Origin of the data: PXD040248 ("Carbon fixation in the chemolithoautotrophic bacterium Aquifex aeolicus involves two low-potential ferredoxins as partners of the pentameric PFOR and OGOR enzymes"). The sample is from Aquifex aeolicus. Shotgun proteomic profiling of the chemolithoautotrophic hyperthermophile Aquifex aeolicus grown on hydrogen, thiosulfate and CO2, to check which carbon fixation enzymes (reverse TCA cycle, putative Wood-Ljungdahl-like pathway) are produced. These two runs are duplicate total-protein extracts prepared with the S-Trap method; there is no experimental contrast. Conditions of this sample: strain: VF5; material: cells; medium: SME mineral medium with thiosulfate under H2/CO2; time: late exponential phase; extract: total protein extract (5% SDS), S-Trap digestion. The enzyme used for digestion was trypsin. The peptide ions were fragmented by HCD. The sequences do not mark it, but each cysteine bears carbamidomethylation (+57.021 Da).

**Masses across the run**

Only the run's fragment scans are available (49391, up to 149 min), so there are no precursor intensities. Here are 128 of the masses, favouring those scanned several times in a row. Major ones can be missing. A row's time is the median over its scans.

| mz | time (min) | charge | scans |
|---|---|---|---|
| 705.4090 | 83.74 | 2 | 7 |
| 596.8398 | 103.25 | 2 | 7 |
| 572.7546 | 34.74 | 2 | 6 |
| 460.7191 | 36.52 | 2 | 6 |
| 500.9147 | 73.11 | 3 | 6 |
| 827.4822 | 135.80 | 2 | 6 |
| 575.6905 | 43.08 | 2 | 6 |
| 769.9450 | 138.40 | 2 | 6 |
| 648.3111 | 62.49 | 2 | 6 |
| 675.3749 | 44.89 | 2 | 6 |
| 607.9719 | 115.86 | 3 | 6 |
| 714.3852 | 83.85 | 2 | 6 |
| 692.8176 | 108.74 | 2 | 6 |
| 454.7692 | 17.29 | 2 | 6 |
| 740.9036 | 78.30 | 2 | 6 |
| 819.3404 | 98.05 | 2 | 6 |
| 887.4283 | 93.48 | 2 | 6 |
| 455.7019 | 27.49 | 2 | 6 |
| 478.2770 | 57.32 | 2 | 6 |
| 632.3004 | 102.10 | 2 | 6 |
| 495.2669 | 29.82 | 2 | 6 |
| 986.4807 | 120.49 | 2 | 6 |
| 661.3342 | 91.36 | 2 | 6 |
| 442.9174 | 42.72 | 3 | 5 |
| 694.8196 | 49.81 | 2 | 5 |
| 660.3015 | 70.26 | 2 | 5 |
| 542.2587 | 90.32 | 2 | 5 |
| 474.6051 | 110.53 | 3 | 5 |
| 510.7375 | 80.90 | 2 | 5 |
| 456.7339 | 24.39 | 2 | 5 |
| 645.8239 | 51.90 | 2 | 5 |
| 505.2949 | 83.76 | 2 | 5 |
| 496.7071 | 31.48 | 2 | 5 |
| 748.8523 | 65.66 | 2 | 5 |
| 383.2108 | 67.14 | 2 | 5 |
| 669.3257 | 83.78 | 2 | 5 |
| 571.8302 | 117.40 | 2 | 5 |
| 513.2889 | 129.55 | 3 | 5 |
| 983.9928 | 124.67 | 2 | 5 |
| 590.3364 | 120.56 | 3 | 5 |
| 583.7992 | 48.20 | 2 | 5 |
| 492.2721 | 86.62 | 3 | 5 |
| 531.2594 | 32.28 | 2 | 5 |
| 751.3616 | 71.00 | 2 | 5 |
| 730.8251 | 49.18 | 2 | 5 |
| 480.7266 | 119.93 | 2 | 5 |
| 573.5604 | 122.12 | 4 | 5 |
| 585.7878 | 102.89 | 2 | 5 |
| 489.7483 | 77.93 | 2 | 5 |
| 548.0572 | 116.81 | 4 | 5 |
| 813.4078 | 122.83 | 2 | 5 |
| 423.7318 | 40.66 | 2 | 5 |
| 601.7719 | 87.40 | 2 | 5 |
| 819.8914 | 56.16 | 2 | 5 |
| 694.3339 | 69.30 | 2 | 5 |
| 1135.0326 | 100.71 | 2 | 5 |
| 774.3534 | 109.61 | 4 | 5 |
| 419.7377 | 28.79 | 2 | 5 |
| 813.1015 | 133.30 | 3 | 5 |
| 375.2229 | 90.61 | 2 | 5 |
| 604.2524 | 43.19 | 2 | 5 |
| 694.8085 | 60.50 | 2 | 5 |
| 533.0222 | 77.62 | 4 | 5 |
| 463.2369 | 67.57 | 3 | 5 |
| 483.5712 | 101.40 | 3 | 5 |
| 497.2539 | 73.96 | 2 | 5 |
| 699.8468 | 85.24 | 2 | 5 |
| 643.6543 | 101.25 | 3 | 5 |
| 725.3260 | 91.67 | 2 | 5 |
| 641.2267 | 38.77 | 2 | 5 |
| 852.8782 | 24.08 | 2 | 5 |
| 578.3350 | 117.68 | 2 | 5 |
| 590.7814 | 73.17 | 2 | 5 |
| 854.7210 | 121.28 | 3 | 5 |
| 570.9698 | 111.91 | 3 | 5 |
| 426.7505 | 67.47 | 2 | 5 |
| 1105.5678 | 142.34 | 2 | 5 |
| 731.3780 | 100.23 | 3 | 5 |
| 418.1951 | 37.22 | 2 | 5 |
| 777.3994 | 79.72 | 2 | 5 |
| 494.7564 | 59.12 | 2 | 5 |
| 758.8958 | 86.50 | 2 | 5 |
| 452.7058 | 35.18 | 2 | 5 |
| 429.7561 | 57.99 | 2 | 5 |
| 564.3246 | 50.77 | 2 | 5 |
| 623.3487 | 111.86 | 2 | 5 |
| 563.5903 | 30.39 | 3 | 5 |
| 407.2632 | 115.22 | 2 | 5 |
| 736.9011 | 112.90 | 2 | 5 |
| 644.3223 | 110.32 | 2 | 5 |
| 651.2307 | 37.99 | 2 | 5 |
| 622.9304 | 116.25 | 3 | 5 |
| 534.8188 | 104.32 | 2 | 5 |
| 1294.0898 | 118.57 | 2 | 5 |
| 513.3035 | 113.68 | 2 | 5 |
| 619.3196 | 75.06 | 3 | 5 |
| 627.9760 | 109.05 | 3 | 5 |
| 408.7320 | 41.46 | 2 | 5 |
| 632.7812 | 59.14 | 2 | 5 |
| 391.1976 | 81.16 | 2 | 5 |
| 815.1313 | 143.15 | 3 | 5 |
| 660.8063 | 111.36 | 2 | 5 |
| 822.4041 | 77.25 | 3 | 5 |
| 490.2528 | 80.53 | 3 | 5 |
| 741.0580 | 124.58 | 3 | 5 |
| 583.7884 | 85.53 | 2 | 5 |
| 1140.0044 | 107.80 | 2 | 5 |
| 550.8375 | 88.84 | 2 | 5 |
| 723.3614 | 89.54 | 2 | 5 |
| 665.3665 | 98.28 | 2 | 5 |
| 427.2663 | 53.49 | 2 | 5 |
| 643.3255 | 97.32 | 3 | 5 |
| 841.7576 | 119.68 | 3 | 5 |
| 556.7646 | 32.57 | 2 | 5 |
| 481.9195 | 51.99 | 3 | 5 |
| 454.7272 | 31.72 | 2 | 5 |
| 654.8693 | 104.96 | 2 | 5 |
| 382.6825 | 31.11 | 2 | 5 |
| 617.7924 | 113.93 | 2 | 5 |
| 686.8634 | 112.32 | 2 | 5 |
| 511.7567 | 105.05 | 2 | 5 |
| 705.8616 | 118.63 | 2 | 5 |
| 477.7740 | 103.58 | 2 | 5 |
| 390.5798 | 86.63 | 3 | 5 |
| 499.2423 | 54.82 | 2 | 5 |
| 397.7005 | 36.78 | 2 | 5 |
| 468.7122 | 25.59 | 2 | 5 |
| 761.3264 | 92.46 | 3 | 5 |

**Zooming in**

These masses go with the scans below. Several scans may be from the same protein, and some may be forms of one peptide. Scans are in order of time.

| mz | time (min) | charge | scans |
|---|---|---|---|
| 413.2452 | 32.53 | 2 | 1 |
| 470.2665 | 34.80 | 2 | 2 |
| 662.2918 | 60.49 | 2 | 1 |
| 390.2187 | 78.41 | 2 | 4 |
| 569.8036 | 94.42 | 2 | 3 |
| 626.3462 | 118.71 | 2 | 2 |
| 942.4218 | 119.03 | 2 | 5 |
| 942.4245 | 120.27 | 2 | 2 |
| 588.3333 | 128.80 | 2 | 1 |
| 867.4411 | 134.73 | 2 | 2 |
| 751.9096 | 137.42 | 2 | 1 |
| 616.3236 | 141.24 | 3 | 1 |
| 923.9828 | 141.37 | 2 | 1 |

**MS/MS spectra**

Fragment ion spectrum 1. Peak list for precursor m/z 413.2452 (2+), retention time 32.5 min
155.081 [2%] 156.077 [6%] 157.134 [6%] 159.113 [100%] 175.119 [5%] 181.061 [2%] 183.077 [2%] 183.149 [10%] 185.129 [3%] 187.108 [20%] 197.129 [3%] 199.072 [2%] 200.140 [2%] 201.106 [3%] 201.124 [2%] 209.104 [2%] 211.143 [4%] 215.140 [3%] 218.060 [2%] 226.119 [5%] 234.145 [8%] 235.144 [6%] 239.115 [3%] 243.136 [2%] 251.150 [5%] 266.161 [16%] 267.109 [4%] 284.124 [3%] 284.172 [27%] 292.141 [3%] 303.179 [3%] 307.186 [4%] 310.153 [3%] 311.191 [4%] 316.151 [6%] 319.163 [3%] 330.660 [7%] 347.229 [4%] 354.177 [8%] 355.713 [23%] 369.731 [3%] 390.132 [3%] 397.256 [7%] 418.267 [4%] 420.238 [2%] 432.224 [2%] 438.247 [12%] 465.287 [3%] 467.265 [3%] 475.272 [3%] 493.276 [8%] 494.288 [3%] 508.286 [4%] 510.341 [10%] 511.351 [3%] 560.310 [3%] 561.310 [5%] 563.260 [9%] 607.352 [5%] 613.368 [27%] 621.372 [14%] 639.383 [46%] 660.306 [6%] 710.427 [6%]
Marked peaks: y2+ 284.172; y3+ 397.256; y4+ 510.341; y5+ 639.383; y6++ 369.731; b2+ 187.108; b3+ 316.151; y2-H2O+ 266.161; y5-H2O+ 621.372; y5-H2O++ 311.191; a2+ 159.113; int EL-CO 215.140; int EL 243.136; int IH 251.150; int ELIH 493.276
Proposed peptides:
1. SVELIHK | 0.98

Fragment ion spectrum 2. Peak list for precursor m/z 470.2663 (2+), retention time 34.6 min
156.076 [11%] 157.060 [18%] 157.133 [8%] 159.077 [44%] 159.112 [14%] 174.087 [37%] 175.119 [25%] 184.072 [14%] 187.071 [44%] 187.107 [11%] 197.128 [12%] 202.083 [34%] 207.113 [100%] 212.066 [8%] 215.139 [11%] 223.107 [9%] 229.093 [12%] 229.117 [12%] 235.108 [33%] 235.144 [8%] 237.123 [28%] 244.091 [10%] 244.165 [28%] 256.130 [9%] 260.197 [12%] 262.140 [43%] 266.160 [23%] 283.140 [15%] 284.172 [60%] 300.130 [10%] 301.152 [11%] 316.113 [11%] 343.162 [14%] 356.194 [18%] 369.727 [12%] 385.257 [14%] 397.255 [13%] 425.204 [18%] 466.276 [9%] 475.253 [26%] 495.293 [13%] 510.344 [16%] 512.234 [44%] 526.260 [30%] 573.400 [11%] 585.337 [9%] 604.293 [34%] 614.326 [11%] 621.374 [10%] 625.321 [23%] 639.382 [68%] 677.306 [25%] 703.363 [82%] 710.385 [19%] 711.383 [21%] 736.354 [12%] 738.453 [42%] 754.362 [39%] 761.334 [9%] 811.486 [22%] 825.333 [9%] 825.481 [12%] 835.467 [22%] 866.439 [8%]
Relative to scan 1, this peptide measures about 114.04 Da heavier. The peaks in common include that scan's y2+, y3+, y4+, y5+ and y6++. Shifted by that mass: scan 1's b2+ to 301.152 (b3+ here).
Marked peaks: y2+ 284.172; y3+ 397.255; y4+ 510.344; y5+ 639.382; y6+ 738.453; y6++ 369.727; y7+ 825.481; b2+ 202.083; b3+ 301.152; y2-H2O+ 266.160; y5-H2O+ 621.374; b2-H2O+ 184.072; b3-H2O+ 283.140; a2+ 174.087
Proposed peptides:
1. NSVELIHK | 0.99

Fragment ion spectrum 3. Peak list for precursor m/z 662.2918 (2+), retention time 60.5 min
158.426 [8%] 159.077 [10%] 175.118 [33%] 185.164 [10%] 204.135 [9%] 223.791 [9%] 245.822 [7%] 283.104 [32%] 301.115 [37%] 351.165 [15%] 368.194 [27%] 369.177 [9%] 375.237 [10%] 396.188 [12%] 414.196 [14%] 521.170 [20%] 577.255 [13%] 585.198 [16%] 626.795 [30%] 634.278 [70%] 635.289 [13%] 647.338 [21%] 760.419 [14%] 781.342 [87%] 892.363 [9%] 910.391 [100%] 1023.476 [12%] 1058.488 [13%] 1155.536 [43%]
Marked peaks: y1+ 175.118; y5+ 577.255; y6+ 634.278; y7+ 781.342; y8+ 910.391; y9+ 1023.476; b3+ 301.115; b4+ 414.196; y8-H2O+ 892.363; b3-H2O+ 283.104; b4-H2O+ 396.188; a2+ 159.077
Proposed peptides:
1. EGNIEFGGEESR | 0.99

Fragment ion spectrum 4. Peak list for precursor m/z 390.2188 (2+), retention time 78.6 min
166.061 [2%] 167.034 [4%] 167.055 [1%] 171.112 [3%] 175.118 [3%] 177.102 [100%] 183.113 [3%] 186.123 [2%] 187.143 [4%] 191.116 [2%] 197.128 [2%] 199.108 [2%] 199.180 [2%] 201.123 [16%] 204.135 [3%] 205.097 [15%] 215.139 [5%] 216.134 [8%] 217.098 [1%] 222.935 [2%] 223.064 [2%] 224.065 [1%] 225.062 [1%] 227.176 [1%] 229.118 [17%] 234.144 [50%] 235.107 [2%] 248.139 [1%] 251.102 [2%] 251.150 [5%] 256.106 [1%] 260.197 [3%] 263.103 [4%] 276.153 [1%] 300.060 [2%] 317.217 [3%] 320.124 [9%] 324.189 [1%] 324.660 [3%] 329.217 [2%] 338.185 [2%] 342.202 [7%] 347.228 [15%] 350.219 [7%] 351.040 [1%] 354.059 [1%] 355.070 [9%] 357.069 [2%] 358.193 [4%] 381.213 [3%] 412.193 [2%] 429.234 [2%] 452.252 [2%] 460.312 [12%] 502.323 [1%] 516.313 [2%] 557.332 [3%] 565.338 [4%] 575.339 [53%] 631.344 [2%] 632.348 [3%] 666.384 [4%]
Marked peaks: y2+ 234.144; y3+ 347.228; y4+ 460.312; y5+ 575.339; b2+ 205.097; b3+ 320.124; y2-H2O+ 216.134; y3-H2O+ 329.217; y5-H2O+ 557.332; a2+ 177.102; p-H2O++ 381.213; int IS-H2O 183.113; int LI-CO 199.180; int IS 201.123; int LI 227.176; int DL 229.118; int FD-CO 235.107; int FD 263.103; int DLI 342.202; int DLIS 429.234
Proposed peptides:
1. GFDLISK | 0.90

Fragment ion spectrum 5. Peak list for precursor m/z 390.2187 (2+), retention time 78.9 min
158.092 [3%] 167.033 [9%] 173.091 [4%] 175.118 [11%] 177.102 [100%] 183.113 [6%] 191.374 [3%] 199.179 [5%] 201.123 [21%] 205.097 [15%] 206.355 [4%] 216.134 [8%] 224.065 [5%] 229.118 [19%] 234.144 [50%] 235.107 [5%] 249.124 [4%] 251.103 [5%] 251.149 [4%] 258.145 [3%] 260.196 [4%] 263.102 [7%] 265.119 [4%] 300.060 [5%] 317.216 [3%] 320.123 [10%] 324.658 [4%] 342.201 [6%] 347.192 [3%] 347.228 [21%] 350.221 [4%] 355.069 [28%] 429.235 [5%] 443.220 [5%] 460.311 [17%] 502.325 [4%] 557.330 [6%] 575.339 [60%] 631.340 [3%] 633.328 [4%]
Same precursor as scan 4 and at about the same time. Shared peaks include that scan's b2+, b3+, y2+, y3+, y4+ and y5+.
Marked peaks: y2+ 234.144; y3+ 347.228; y4+ 460.311; y5+ 575.339; b2+ 205.097; b3+ 320.123; b6+ 633.328; y2-H2O+ 216.134; y5-H2O+ 557.330; a2+ 177.102; int IS-H2O 183.113; int IS 201.123; int DL 229.118; int FD-CO 235.107; int FD 263.102; int DLI 342.201; int DLIS 429.235
Proposed peptides:
1. GFDLISK | 0.98

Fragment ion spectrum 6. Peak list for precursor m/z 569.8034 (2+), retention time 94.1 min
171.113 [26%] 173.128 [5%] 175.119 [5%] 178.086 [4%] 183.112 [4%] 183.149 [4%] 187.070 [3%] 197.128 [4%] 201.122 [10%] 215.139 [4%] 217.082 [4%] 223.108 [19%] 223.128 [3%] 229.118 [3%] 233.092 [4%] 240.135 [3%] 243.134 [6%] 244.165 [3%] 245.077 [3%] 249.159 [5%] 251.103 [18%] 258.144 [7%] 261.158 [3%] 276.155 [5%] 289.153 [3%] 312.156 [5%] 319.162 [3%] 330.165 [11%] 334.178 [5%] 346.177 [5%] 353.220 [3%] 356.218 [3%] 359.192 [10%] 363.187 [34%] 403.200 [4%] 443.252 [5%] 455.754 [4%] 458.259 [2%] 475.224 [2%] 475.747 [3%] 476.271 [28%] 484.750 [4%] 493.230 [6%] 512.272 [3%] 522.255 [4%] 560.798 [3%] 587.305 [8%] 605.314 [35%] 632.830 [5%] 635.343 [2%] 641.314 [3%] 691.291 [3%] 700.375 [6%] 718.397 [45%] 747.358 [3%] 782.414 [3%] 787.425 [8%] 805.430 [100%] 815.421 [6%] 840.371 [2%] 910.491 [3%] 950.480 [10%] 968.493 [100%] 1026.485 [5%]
Marked peaks: y2+ 276.155; y3+ 363.187; y4+ 476.271; y5+ 605.314; y6+ 718.397; y7+ 805.430; y8+ 968.493; y8++ 484.750; b2+ 171.113; b3+ 334.178; y2-H2O+ 258.144; y4-H2O+ 458.259; y5-H2O+ 587.305; y7-H2O+ 787.425; y8-H2O+ 950.480; y8-H2O++ 475.747; b4-H2O+ 403.200; p-H2O++ 560.798; int SL-CO 173.128; int SL-H2O 183.112; int SL 201.122; int LE-CO 215.139; int SE 217.082; int YS-CO 223.108; int YS-H2O 233.092; int LE 243.134; int YS 251.103; int SLE-H2O 312.156; int SLE 330.165; int LEL 356.218; int SLEL 443.252; int YSLE 493.230
Proposed peptides:
1. GIYSLELSEK | 0.99

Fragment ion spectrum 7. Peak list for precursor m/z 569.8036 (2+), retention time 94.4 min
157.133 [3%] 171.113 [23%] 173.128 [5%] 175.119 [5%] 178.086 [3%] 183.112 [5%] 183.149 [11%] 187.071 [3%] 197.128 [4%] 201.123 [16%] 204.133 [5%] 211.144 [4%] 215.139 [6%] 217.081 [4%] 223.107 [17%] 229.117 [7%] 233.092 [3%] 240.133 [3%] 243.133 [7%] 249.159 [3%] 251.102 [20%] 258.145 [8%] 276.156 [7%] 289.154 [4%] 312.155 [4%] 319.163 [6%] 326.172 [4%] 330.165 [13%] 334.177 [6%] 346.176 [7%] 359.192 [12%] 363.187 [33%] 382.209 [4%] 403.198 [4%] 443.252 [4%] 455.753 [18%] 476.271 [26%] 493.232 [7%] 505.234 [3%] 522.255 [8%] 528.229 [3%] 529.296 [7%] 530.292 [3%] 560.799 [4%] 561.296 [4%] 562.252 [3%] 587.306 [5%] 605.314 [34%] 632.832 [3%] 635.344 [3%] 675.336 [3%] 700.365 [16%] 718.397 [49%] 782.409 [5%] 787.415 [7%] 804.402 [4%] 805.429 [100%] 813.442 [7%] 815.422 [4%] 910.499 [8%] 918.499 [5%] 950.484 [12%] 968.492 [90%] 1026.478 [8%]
The same precursor as scan 6 and at about the same time. Recurring here: that scan's b3+, y2+, y3+, y4+, y5+, y6+, y7+ and y8+.
Marked peaks: y2+ 276.156; y3+ 363.187; y4+ 476.271; y5+ 605.314; y6+ 718.397; y7+ 805.429; y8+ 968.492; b2+ 171.113; b3+ 334.177; y2-H2O+ 258.145; y5-H2O+ 587.306; y7-H2O+ 787.415; y8-H2O+ 950.484; b4-H2O+ 403.198; p-H2O++ 560.799; int SL-CO 173.128; int SL-H2O 183.112; int SL 201.123; int LE-CO 215.139; int SE 217.081; int YS-CO 223.107; int YS-H2O 233.092; int LE 243.133; int YS 251.102; int SLE-H2O 312.155; int SLE 330.165; int SLEL 443.252; int YSLE 493.232; p-H2O++ 13C 561.296
Proposed peptides:
1. GIYSLELSEK | 0.99

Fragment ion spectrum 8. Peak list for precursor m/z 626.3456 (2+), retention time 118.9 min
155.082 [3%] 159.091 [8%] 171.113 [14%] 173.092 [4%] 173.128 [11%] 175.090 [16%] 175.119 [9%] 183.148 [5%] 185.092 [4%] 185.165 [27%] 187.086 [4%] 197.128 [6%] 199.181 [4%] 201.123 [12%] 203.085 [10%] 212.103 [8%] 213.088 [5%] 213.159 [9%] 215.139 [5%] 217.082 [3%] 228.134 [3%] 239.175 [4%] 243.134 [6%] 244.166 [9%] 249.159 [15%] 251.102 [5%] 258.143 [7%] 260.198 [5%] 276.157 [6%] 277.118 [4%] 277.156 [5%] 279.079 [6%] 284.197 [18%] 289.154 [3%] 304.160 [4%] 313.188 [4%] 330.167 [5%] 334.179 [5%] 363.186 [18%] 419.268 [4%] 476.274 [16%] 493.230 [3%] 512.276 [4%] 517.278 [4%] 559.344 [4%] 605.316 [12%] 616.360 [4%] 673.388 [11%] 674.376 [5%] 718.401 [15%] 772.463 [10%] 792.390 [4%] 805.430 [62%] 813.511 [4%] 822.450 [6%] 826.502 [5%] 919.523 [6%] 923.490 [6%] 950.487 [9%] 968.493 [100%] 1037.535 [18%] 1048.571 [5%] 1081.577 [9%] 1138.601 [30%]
Relative to scan 7, this peptide measures about 113.08 Da heavier. The peaks in common include that scan's y2+, y3+, y4+, y5+, y6+, y7+ and y8+. Shifted by that mass: that scan's b2+ to 284.197 (b3+ here).
Marked peaks: y2+ 276.157; y3+ 363.186; y4+ 476.274; y5+ 605.316; y6+ 718.401; y7+ 805.430; y8+ 968.493; y9+ 1081.577; y10+ 1138.601; b2+ 171.113; b3+ 284.197; y2-H2O+ 258.143; y8-H2O+ 950.487; int SL-CO 173.128; int SL 201.123; int LE-CO 215.139; int SE 217.082; int LE 243.134; int IY-CO 249.159; int YS 251.102; int IY 277.156; int SLE 330.167; int GIY 334.179; int YSLE 493.230
Proposed peptides:
1. LGIYSLELSEK | 0.99

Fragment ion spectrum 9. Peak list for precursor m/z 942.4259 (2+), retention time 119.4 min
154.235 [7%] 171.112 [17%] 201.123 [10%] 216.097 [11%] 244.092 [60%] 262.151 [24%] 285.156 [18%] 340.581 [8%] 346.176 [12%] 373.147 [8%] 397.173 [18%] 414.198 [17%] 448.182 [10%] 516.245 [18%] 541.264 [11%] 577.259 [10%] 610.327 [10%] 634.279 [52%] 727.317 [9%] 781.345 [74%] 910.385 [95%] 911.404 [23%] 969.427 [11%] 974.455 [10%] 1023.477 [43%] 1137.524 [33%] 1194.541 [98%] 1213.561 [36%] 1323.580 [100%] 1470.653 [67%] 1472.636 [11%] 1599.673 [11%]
Relative to scan 3, the neutral mass is about 560.27 Da heavier. Recurring here: that scan's y5+, y6+, y7+, y8+ and y9+. Moved by the same mass: scan 3's b4+ to 974.455 (b9+ here).
Marked peaks: y2+ 262.151; y5+ 577.259; y6+ 634.279; y7+ 781.345; y8+ 910.385; y9+ 1023.477; y10+ 1137.524; y11+ 1194.541; y12+ 1323.580; y13+ 1470.653; y14+ 1599.673; b2+ 171.112; b3+ 285.156; b4+ 414.198; b9+ 974.455; y13-NH3++ 727.317; b4-NH3+ 397.173; int NE-CO 216.097; int NE 244.092; int FEGN 448.182
Proposed peptides:
1. GINEFEGNIEFGGEESR | 0.99

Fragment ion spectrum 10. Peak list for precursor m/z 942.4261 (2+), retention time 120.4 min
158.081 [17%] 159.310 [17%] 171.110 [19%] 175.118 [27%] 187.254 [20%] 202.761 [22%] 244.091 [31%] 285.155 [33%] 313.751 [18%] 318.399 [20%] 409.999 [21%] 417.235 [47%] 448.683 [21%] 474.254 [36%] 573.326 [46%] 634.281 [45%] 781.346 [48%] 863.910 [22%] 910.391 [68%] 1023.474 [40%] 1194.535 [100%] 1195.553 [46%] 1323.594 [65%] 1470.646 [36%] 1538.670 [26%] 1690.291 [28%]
Same precursor as scan 9. The peaks in common include scan 9's b2+, b3+, y6+, y7+, y8+, y9+, y11+ and y13+.
Marked peaks: y1+ 175.118; y6+ 634.281; y7+ 781.346; y8+ 910.391; y9+ 1023.474; y11+ 1194.535; y13+ 1470.646; b2+ 171.110; b3+ 285.155; int NE 244.091
Proposed peptides:
1. GINEFEGNIEFGGEESR | 0.99

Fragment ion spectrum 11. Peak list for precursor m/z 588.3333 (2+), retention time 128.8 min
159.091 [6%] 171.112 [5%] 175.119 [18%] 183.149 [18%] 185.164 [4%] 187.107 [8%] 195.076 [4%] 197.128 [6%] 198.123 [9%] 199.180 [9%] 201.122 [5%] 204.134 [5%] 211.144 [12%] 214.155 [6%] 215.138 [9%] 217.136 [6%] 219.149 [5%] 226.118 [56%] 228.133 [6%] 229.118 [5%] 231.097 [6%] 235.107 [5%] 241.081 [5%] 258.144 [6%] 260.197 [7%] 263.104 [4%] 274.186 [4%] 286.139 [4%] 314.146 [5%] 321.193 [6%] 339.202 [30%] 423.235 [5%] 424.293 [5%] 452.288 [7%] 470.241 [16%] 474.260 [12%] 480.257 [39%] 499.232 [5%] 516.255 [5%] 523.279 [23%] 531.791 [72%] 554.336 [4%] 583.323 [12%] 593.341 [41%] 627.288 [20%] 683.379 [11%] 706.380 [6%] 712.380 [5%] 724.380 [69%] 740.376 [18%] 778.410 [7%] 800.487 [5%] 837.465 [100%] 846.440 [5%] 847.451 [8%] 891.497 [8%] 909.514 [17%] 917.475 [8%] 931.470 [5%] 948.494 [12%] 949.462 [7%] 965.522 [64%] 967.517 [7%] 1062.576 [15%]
Marked peaks: y1+ 175.119; y3+ 423.235; y4+ 480.257; y5+ 593.341; y6+ 724.380; y7+ 837.465; y8+ 965.522; y9+ 1062.576; y9++ 531.791; b2+ 211.144; b3+ 339.202; b4+ 452.288; b5+ 583.323; y8-NH3+ 948.494; y8-H2O++ 474.260; y9-NH3++ 523.279; b3-H2O+ 321.193; a2+ 183.149; a4+ 424.293; int LG 171.112; int PQ-CO 198.123; int PQ 226.118; int PQLM 470.241
Proposed peptides:
1. LPQLMLGTFR | 0.99

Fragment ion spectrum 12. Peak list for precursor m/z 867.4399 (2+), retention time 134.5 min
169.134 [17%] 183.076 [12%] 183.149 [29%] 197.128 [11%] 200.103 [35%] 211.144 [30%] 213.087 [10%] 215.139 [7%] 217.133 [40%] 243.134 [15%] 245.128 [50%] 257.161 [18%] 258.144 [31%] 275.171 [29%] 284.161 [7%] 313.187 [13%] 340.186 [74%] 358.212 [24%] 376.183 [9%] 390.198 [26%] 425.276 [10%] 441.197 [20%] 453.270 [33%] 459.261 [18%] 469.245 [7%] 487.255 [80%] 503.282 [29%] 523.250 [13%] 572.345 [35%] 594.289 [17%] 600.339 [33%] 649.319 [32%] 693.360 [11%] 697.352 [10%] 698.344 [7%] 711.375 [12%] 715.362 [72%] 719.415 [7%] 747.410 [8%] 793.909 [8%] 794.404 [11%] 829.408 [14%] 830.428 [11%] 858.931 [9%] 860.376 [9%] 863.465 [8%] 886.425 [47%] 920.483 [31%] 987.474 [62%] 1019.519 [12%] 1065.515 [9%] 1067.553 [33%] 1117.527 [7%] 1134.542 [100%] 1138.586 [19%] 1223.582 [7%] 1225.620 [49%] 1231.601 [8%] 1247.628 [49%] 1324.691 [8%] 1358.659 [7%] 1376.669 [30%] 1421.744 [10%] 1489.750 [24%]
Marked peaks: y2+ 275.171; y3+ 390.198; y4+ 503.282; y6+ 715.362; y7+ 829.408; y8+ 886.425; y9+ 987.474; y10+ 1134.542; y11+ 1247.628; y12+ 1376.669; y13+ 1489.750; y14++ 793.909; b2+ 245.128; b3+ 358.212; b4+ 487.255; b5+ 600.339; b6+ 747.410; b9+ 1019.519; b11+ 1231.601; y2-H2O+ 257.161; y2-NH3+ 258.144; y6-H2O+ 697.352; y12-H2O+ 1358.659; b4-H2O+ 469.245; a2+ 217.133; a4+ 459.261; a5+ 572.345; a6+ 719.415; p-NH3++ 858.931; int PL-CO 183.149; int PL 211.144; int PD 213.087; int LE-CO 215.139; int LE 243.134; int PLE 340.186; int PDLD 441.197; int PLEI 453.270; y14++ 13C 794.404
Proposed peptides:
1. FPLEIFTGNPDLDQK | 0.99

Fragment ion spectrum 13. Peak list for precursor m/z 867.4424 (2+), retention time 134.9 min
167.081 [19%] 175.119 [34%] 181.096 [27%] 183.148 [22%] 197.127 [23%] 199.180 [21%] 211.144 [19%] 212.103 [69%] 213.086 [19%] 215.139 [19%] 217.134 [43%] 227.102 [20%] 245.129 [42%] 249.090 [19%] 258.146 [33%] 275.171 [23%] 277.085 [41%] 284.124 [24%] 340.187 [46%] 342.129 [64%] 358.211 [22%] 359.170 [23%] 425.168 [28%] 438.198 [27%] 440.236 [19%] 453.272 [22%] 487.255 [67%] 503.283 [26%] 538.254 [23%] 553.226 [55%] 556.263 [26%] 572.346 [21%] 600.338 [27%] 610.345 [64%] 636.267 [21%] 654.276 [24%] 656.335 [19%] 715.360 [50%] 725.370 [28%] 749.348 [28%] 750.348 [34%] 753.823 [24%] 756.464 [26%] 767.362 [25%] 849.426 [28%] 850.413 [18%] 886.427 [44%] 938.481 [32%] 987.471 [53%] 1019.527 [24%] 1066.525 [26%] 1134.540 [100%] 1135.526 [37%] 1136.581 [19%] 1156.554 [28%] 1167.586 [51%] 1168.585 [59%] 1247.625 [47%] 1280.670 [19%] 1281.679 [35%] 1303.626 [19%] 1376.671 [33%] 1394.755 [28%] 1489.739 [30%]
The same precursor as scan 12 and at about the same time. Recurring here: that scan's y4+, y6+, y8+, y9+, y10+, y11+, y12+ and y13+.
Marked peaks: y2+ 275.171; y4+ 503.283; y6+ 715.360; y8+ 886.427; y9+ 987.471; y10+ 1134.540; y11+ 1247.625; y12+ 1376.671; y13+ 1489.739; b2+ 245.129; b3+ 358.211; b4+ 487.255; b5+ 600.338; b9+ 1019.527; y2-NH3+ 258.146; a2+ 217.134; a5+ 572.346; int PLE 340.187; int PLEI 453.272
Proposed peptides:
1. FPLEIFTGNPDLDQK | 0.99

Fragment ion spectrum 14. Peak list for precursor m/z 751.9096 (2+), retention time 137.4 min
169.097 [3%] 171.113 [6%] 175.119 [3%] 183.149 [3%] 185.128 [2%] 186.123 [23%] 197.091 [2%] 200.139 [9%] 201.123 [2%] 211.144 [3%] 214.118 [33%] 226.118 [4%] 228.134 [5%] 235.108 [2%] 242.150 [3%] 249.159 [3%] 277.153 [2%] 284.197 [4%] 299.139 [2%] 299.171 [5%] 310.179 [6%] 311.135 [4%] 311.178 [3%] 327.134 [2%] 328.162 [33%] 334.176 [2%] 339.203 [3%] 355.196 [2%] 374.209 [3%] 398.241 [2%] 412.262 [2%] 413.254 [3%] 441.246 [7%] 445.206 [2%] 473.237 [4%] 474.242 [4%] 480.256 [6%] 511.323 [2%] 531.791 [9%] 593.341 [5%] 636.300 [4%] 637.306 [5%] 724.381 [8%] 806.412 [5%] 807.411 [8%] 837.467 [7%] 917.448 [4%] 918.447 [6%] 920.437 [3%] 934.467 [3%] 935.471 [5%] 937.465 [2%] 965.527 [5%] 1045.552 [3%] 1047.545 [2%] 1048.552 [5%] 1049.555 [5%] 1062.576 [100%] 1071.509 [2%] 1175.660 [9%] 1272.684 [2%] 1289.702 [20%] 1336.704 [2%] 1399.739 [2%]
Relative to scan 11, the neutral mass is about 327.15 Da heavier. Shared peaks include that scan's y1+, y4+, y5+, y6+, y7+, y8+, y9+ and y9++.
Marked peaks: y1+ 175.119; y4+ 480.256; y5+ 593.341; y6+ 724.381; y7+ 837.467; y8+ 965.527; y9+ 1062.576; y9++ 531.791; y10+ 1175.660; y11+ 1289.702; b2+ 214.118; b3+ 328.162; b4+ 441.246; y9-NH3+ 1045.552; y11-NH3+ 1272.684; b2-NH3+ 197.091; b3-NH3+ 311.135; a2+ 186.123; int LG 171.113; int LP-CO 183.149; int NL-CO 200.139; int LP 211.144; int PQ 226.118; int NL 228.134; int QL 242.150; int LPQ 339.203
Proposed peptides:
1. NVNLPQLMLGTFR | 0.99

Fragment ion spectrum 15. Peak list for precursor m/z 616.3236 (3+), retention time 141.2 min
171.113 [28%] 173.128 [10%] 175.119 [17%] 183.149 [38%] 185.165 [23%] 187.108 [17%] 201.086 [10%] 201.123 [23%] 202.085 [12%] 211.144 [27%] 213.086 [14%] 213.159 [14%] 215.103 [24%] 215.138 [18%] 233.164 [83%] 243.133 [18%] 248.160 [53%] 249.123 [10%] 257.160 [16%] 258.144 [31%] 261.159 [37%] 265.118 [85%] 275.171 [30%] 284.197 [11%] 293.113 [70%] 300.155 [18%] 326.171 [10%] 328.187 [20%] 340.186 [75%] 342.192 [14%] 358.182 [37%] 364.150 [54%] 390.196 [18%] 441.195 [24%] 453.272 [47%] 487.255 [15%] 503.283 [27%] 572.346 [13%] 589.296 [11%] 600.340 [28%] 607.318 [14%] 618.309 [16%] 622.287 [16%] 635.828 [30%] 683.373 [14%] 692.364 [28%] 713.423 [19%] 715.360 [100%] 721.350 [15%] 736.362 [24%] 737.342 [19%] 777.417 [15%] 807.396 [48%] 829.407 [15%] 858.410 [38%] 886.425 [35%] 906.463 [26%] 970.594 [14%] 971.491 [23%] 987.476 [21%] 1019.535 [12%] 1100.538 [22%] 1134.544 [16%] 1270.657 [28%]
Relative to scan 13, this peptide measures about 113.08 Da heavier. The peaks in common include scan 13's y2+, y4+, y6+, y8+, y9+ and y10+. Moved by the same mass: scan 13's b4+ to 600.340 (b5+ here), b5+ to 713.423 (b6+ here).
Marked peaks: y2+ 275.171; y3+ 390.196; y4+ 503.283; y5+ 618.309; y6+ 715.360; y6++ 358.182; y7+ 829.407; y8+ 886.425; y9+ 987.476; y10+ 1134.544; b2+ 261.159; b5+ 600.340; b6+ 713.423; y2-H2O+ 257.160; y2-NH3+ 258.144; a2+ 233.164; a5+ 572.346; int PDL 326.171; int PLE 340.186; int PDLD 441.195; int PLEI 453.272; int FPLE 487.255
Proposed peptides:
1. IFPLEIFTGNPDLDQK | 0.99
Further peaks fit a co-eluting peptide: YEAVIGLEIHVQMDTK (3+), giving y2+ 248.160; b2+ 293.113; b3+ 364.150; y5+ 622.287; y6+ 721.350; y7+ 858.410; y8+ 971.491; y9+ 1100.538

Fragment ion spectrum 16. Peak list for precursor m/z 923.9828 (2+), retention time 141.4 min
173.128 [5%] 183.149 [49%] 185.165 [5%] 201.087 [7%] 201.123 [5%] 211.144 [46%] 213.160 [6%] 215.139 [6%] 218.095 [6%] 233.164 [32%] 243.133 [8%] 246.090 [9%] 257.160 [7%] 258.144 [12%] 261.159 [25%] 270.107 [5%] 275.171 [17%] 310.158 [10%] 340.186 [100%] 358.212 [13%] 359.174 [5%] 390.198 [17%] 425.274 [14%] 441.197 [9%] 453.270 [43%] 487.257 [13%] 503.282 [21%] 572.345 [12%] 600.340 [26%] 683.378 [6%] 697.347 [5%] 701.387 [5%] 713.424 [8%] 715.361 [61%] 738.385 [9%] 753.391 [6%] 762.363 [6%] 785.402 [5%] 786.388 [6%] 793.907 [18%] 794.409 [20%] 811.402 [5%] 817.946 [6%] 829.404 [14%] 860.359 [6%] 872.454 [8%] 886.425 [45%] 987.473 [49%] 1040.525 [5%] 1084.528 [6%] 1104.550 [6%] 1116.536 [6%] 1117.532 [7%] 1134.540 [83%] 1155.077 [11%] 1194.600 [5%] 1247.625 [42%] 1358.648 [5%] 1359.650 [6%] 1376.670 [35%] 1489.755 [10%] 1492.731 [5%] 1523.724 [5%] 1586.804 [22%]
Same neutral mass as scan 15, at another charge and at about the same time. Recurring here: scan 15's y2+, y3+, y4+, y6+, y7+, y8+, y9+ and y10+.
Marked peaks: y2+ 275.171; y3+ 390.198; y4+ 503.282; y6+ 715.361; y7+ 829.404; y8+ 886.425; y9+ 987.473; y10+ 1134.540; y11+ 1247.625; y12+ 1376.670; y13+ 1489.755; y14+ 1586.804; y14++ 793.907; b2+ 261.159; b3+ 358.212; b5+ 600.340; b6+ 713.424; y2-H2O+ 257.160; y2-NH3+ 258.144; y6-H2O+ 697.347; y10-H2O+ 1116.536; y12-H2O+ 1358.648; y12-NH3+ 1359.650; a2+ 233.164; a5+ 572.345; int PL-CO 183.149; int PL 211.144; int LE-CO 215.139; int LE 243.133; int PLE 340.186; int PDLD 441.197; int PLEI 453.270; int FPLE 487.257; int PLEIFT 701.387; y14++ 13C 794.409; y10-H2O+ 13C 1117.532
Proposed peptides:
1. IFPLEIFTGNPDLDQK | 0.99

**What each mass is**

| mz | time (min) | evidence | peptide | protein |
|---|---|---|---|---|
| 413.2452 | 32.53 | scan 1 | SVELIHK | yidC |
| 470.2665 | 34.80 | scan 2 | NSVELIHK | yidC |
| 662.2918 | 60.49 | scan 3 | EGNIEFGGEESR | yidC |
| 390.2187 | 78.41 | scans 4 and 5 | GFDLISK | yidC |
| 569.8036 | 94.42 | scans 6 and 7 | GIYSLELSEK | yidC |
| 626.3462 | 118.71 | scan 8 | LGIYSLELSEK | yidC |
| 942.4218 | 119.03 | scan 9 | GINEFEGNIEFGGEESR | yidC |
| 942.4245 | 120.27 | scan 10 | GINEFEGNIEFGGEESR | yidC |
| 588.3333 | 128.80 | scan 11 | LPQLMLGTFR | yidC |
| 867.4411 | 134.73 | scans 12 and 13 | FPLEIFTGNPDLDQK | yidC |
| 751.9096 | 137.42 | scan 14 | NVNLPQLMLGTFR | yidC |
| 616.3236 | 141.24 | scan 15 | IFPLEIFTGNPDLDQK | yidC |
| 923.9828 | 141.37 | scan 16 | IFPLEIFTGNPDLDQK | yidC |

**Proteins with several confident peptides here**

- Scans 1, 2, 3, 4, 5, 6, 7, 8, 9, 10, 11, 12, 13, 14, 15 and 16: 11 peptides of Membrane protein insertase YidC (yidC, O66561). These scans cover residues 55-67, 80-90, 103-109, 116-131, 144-151 and 214-230 of its 502 residues.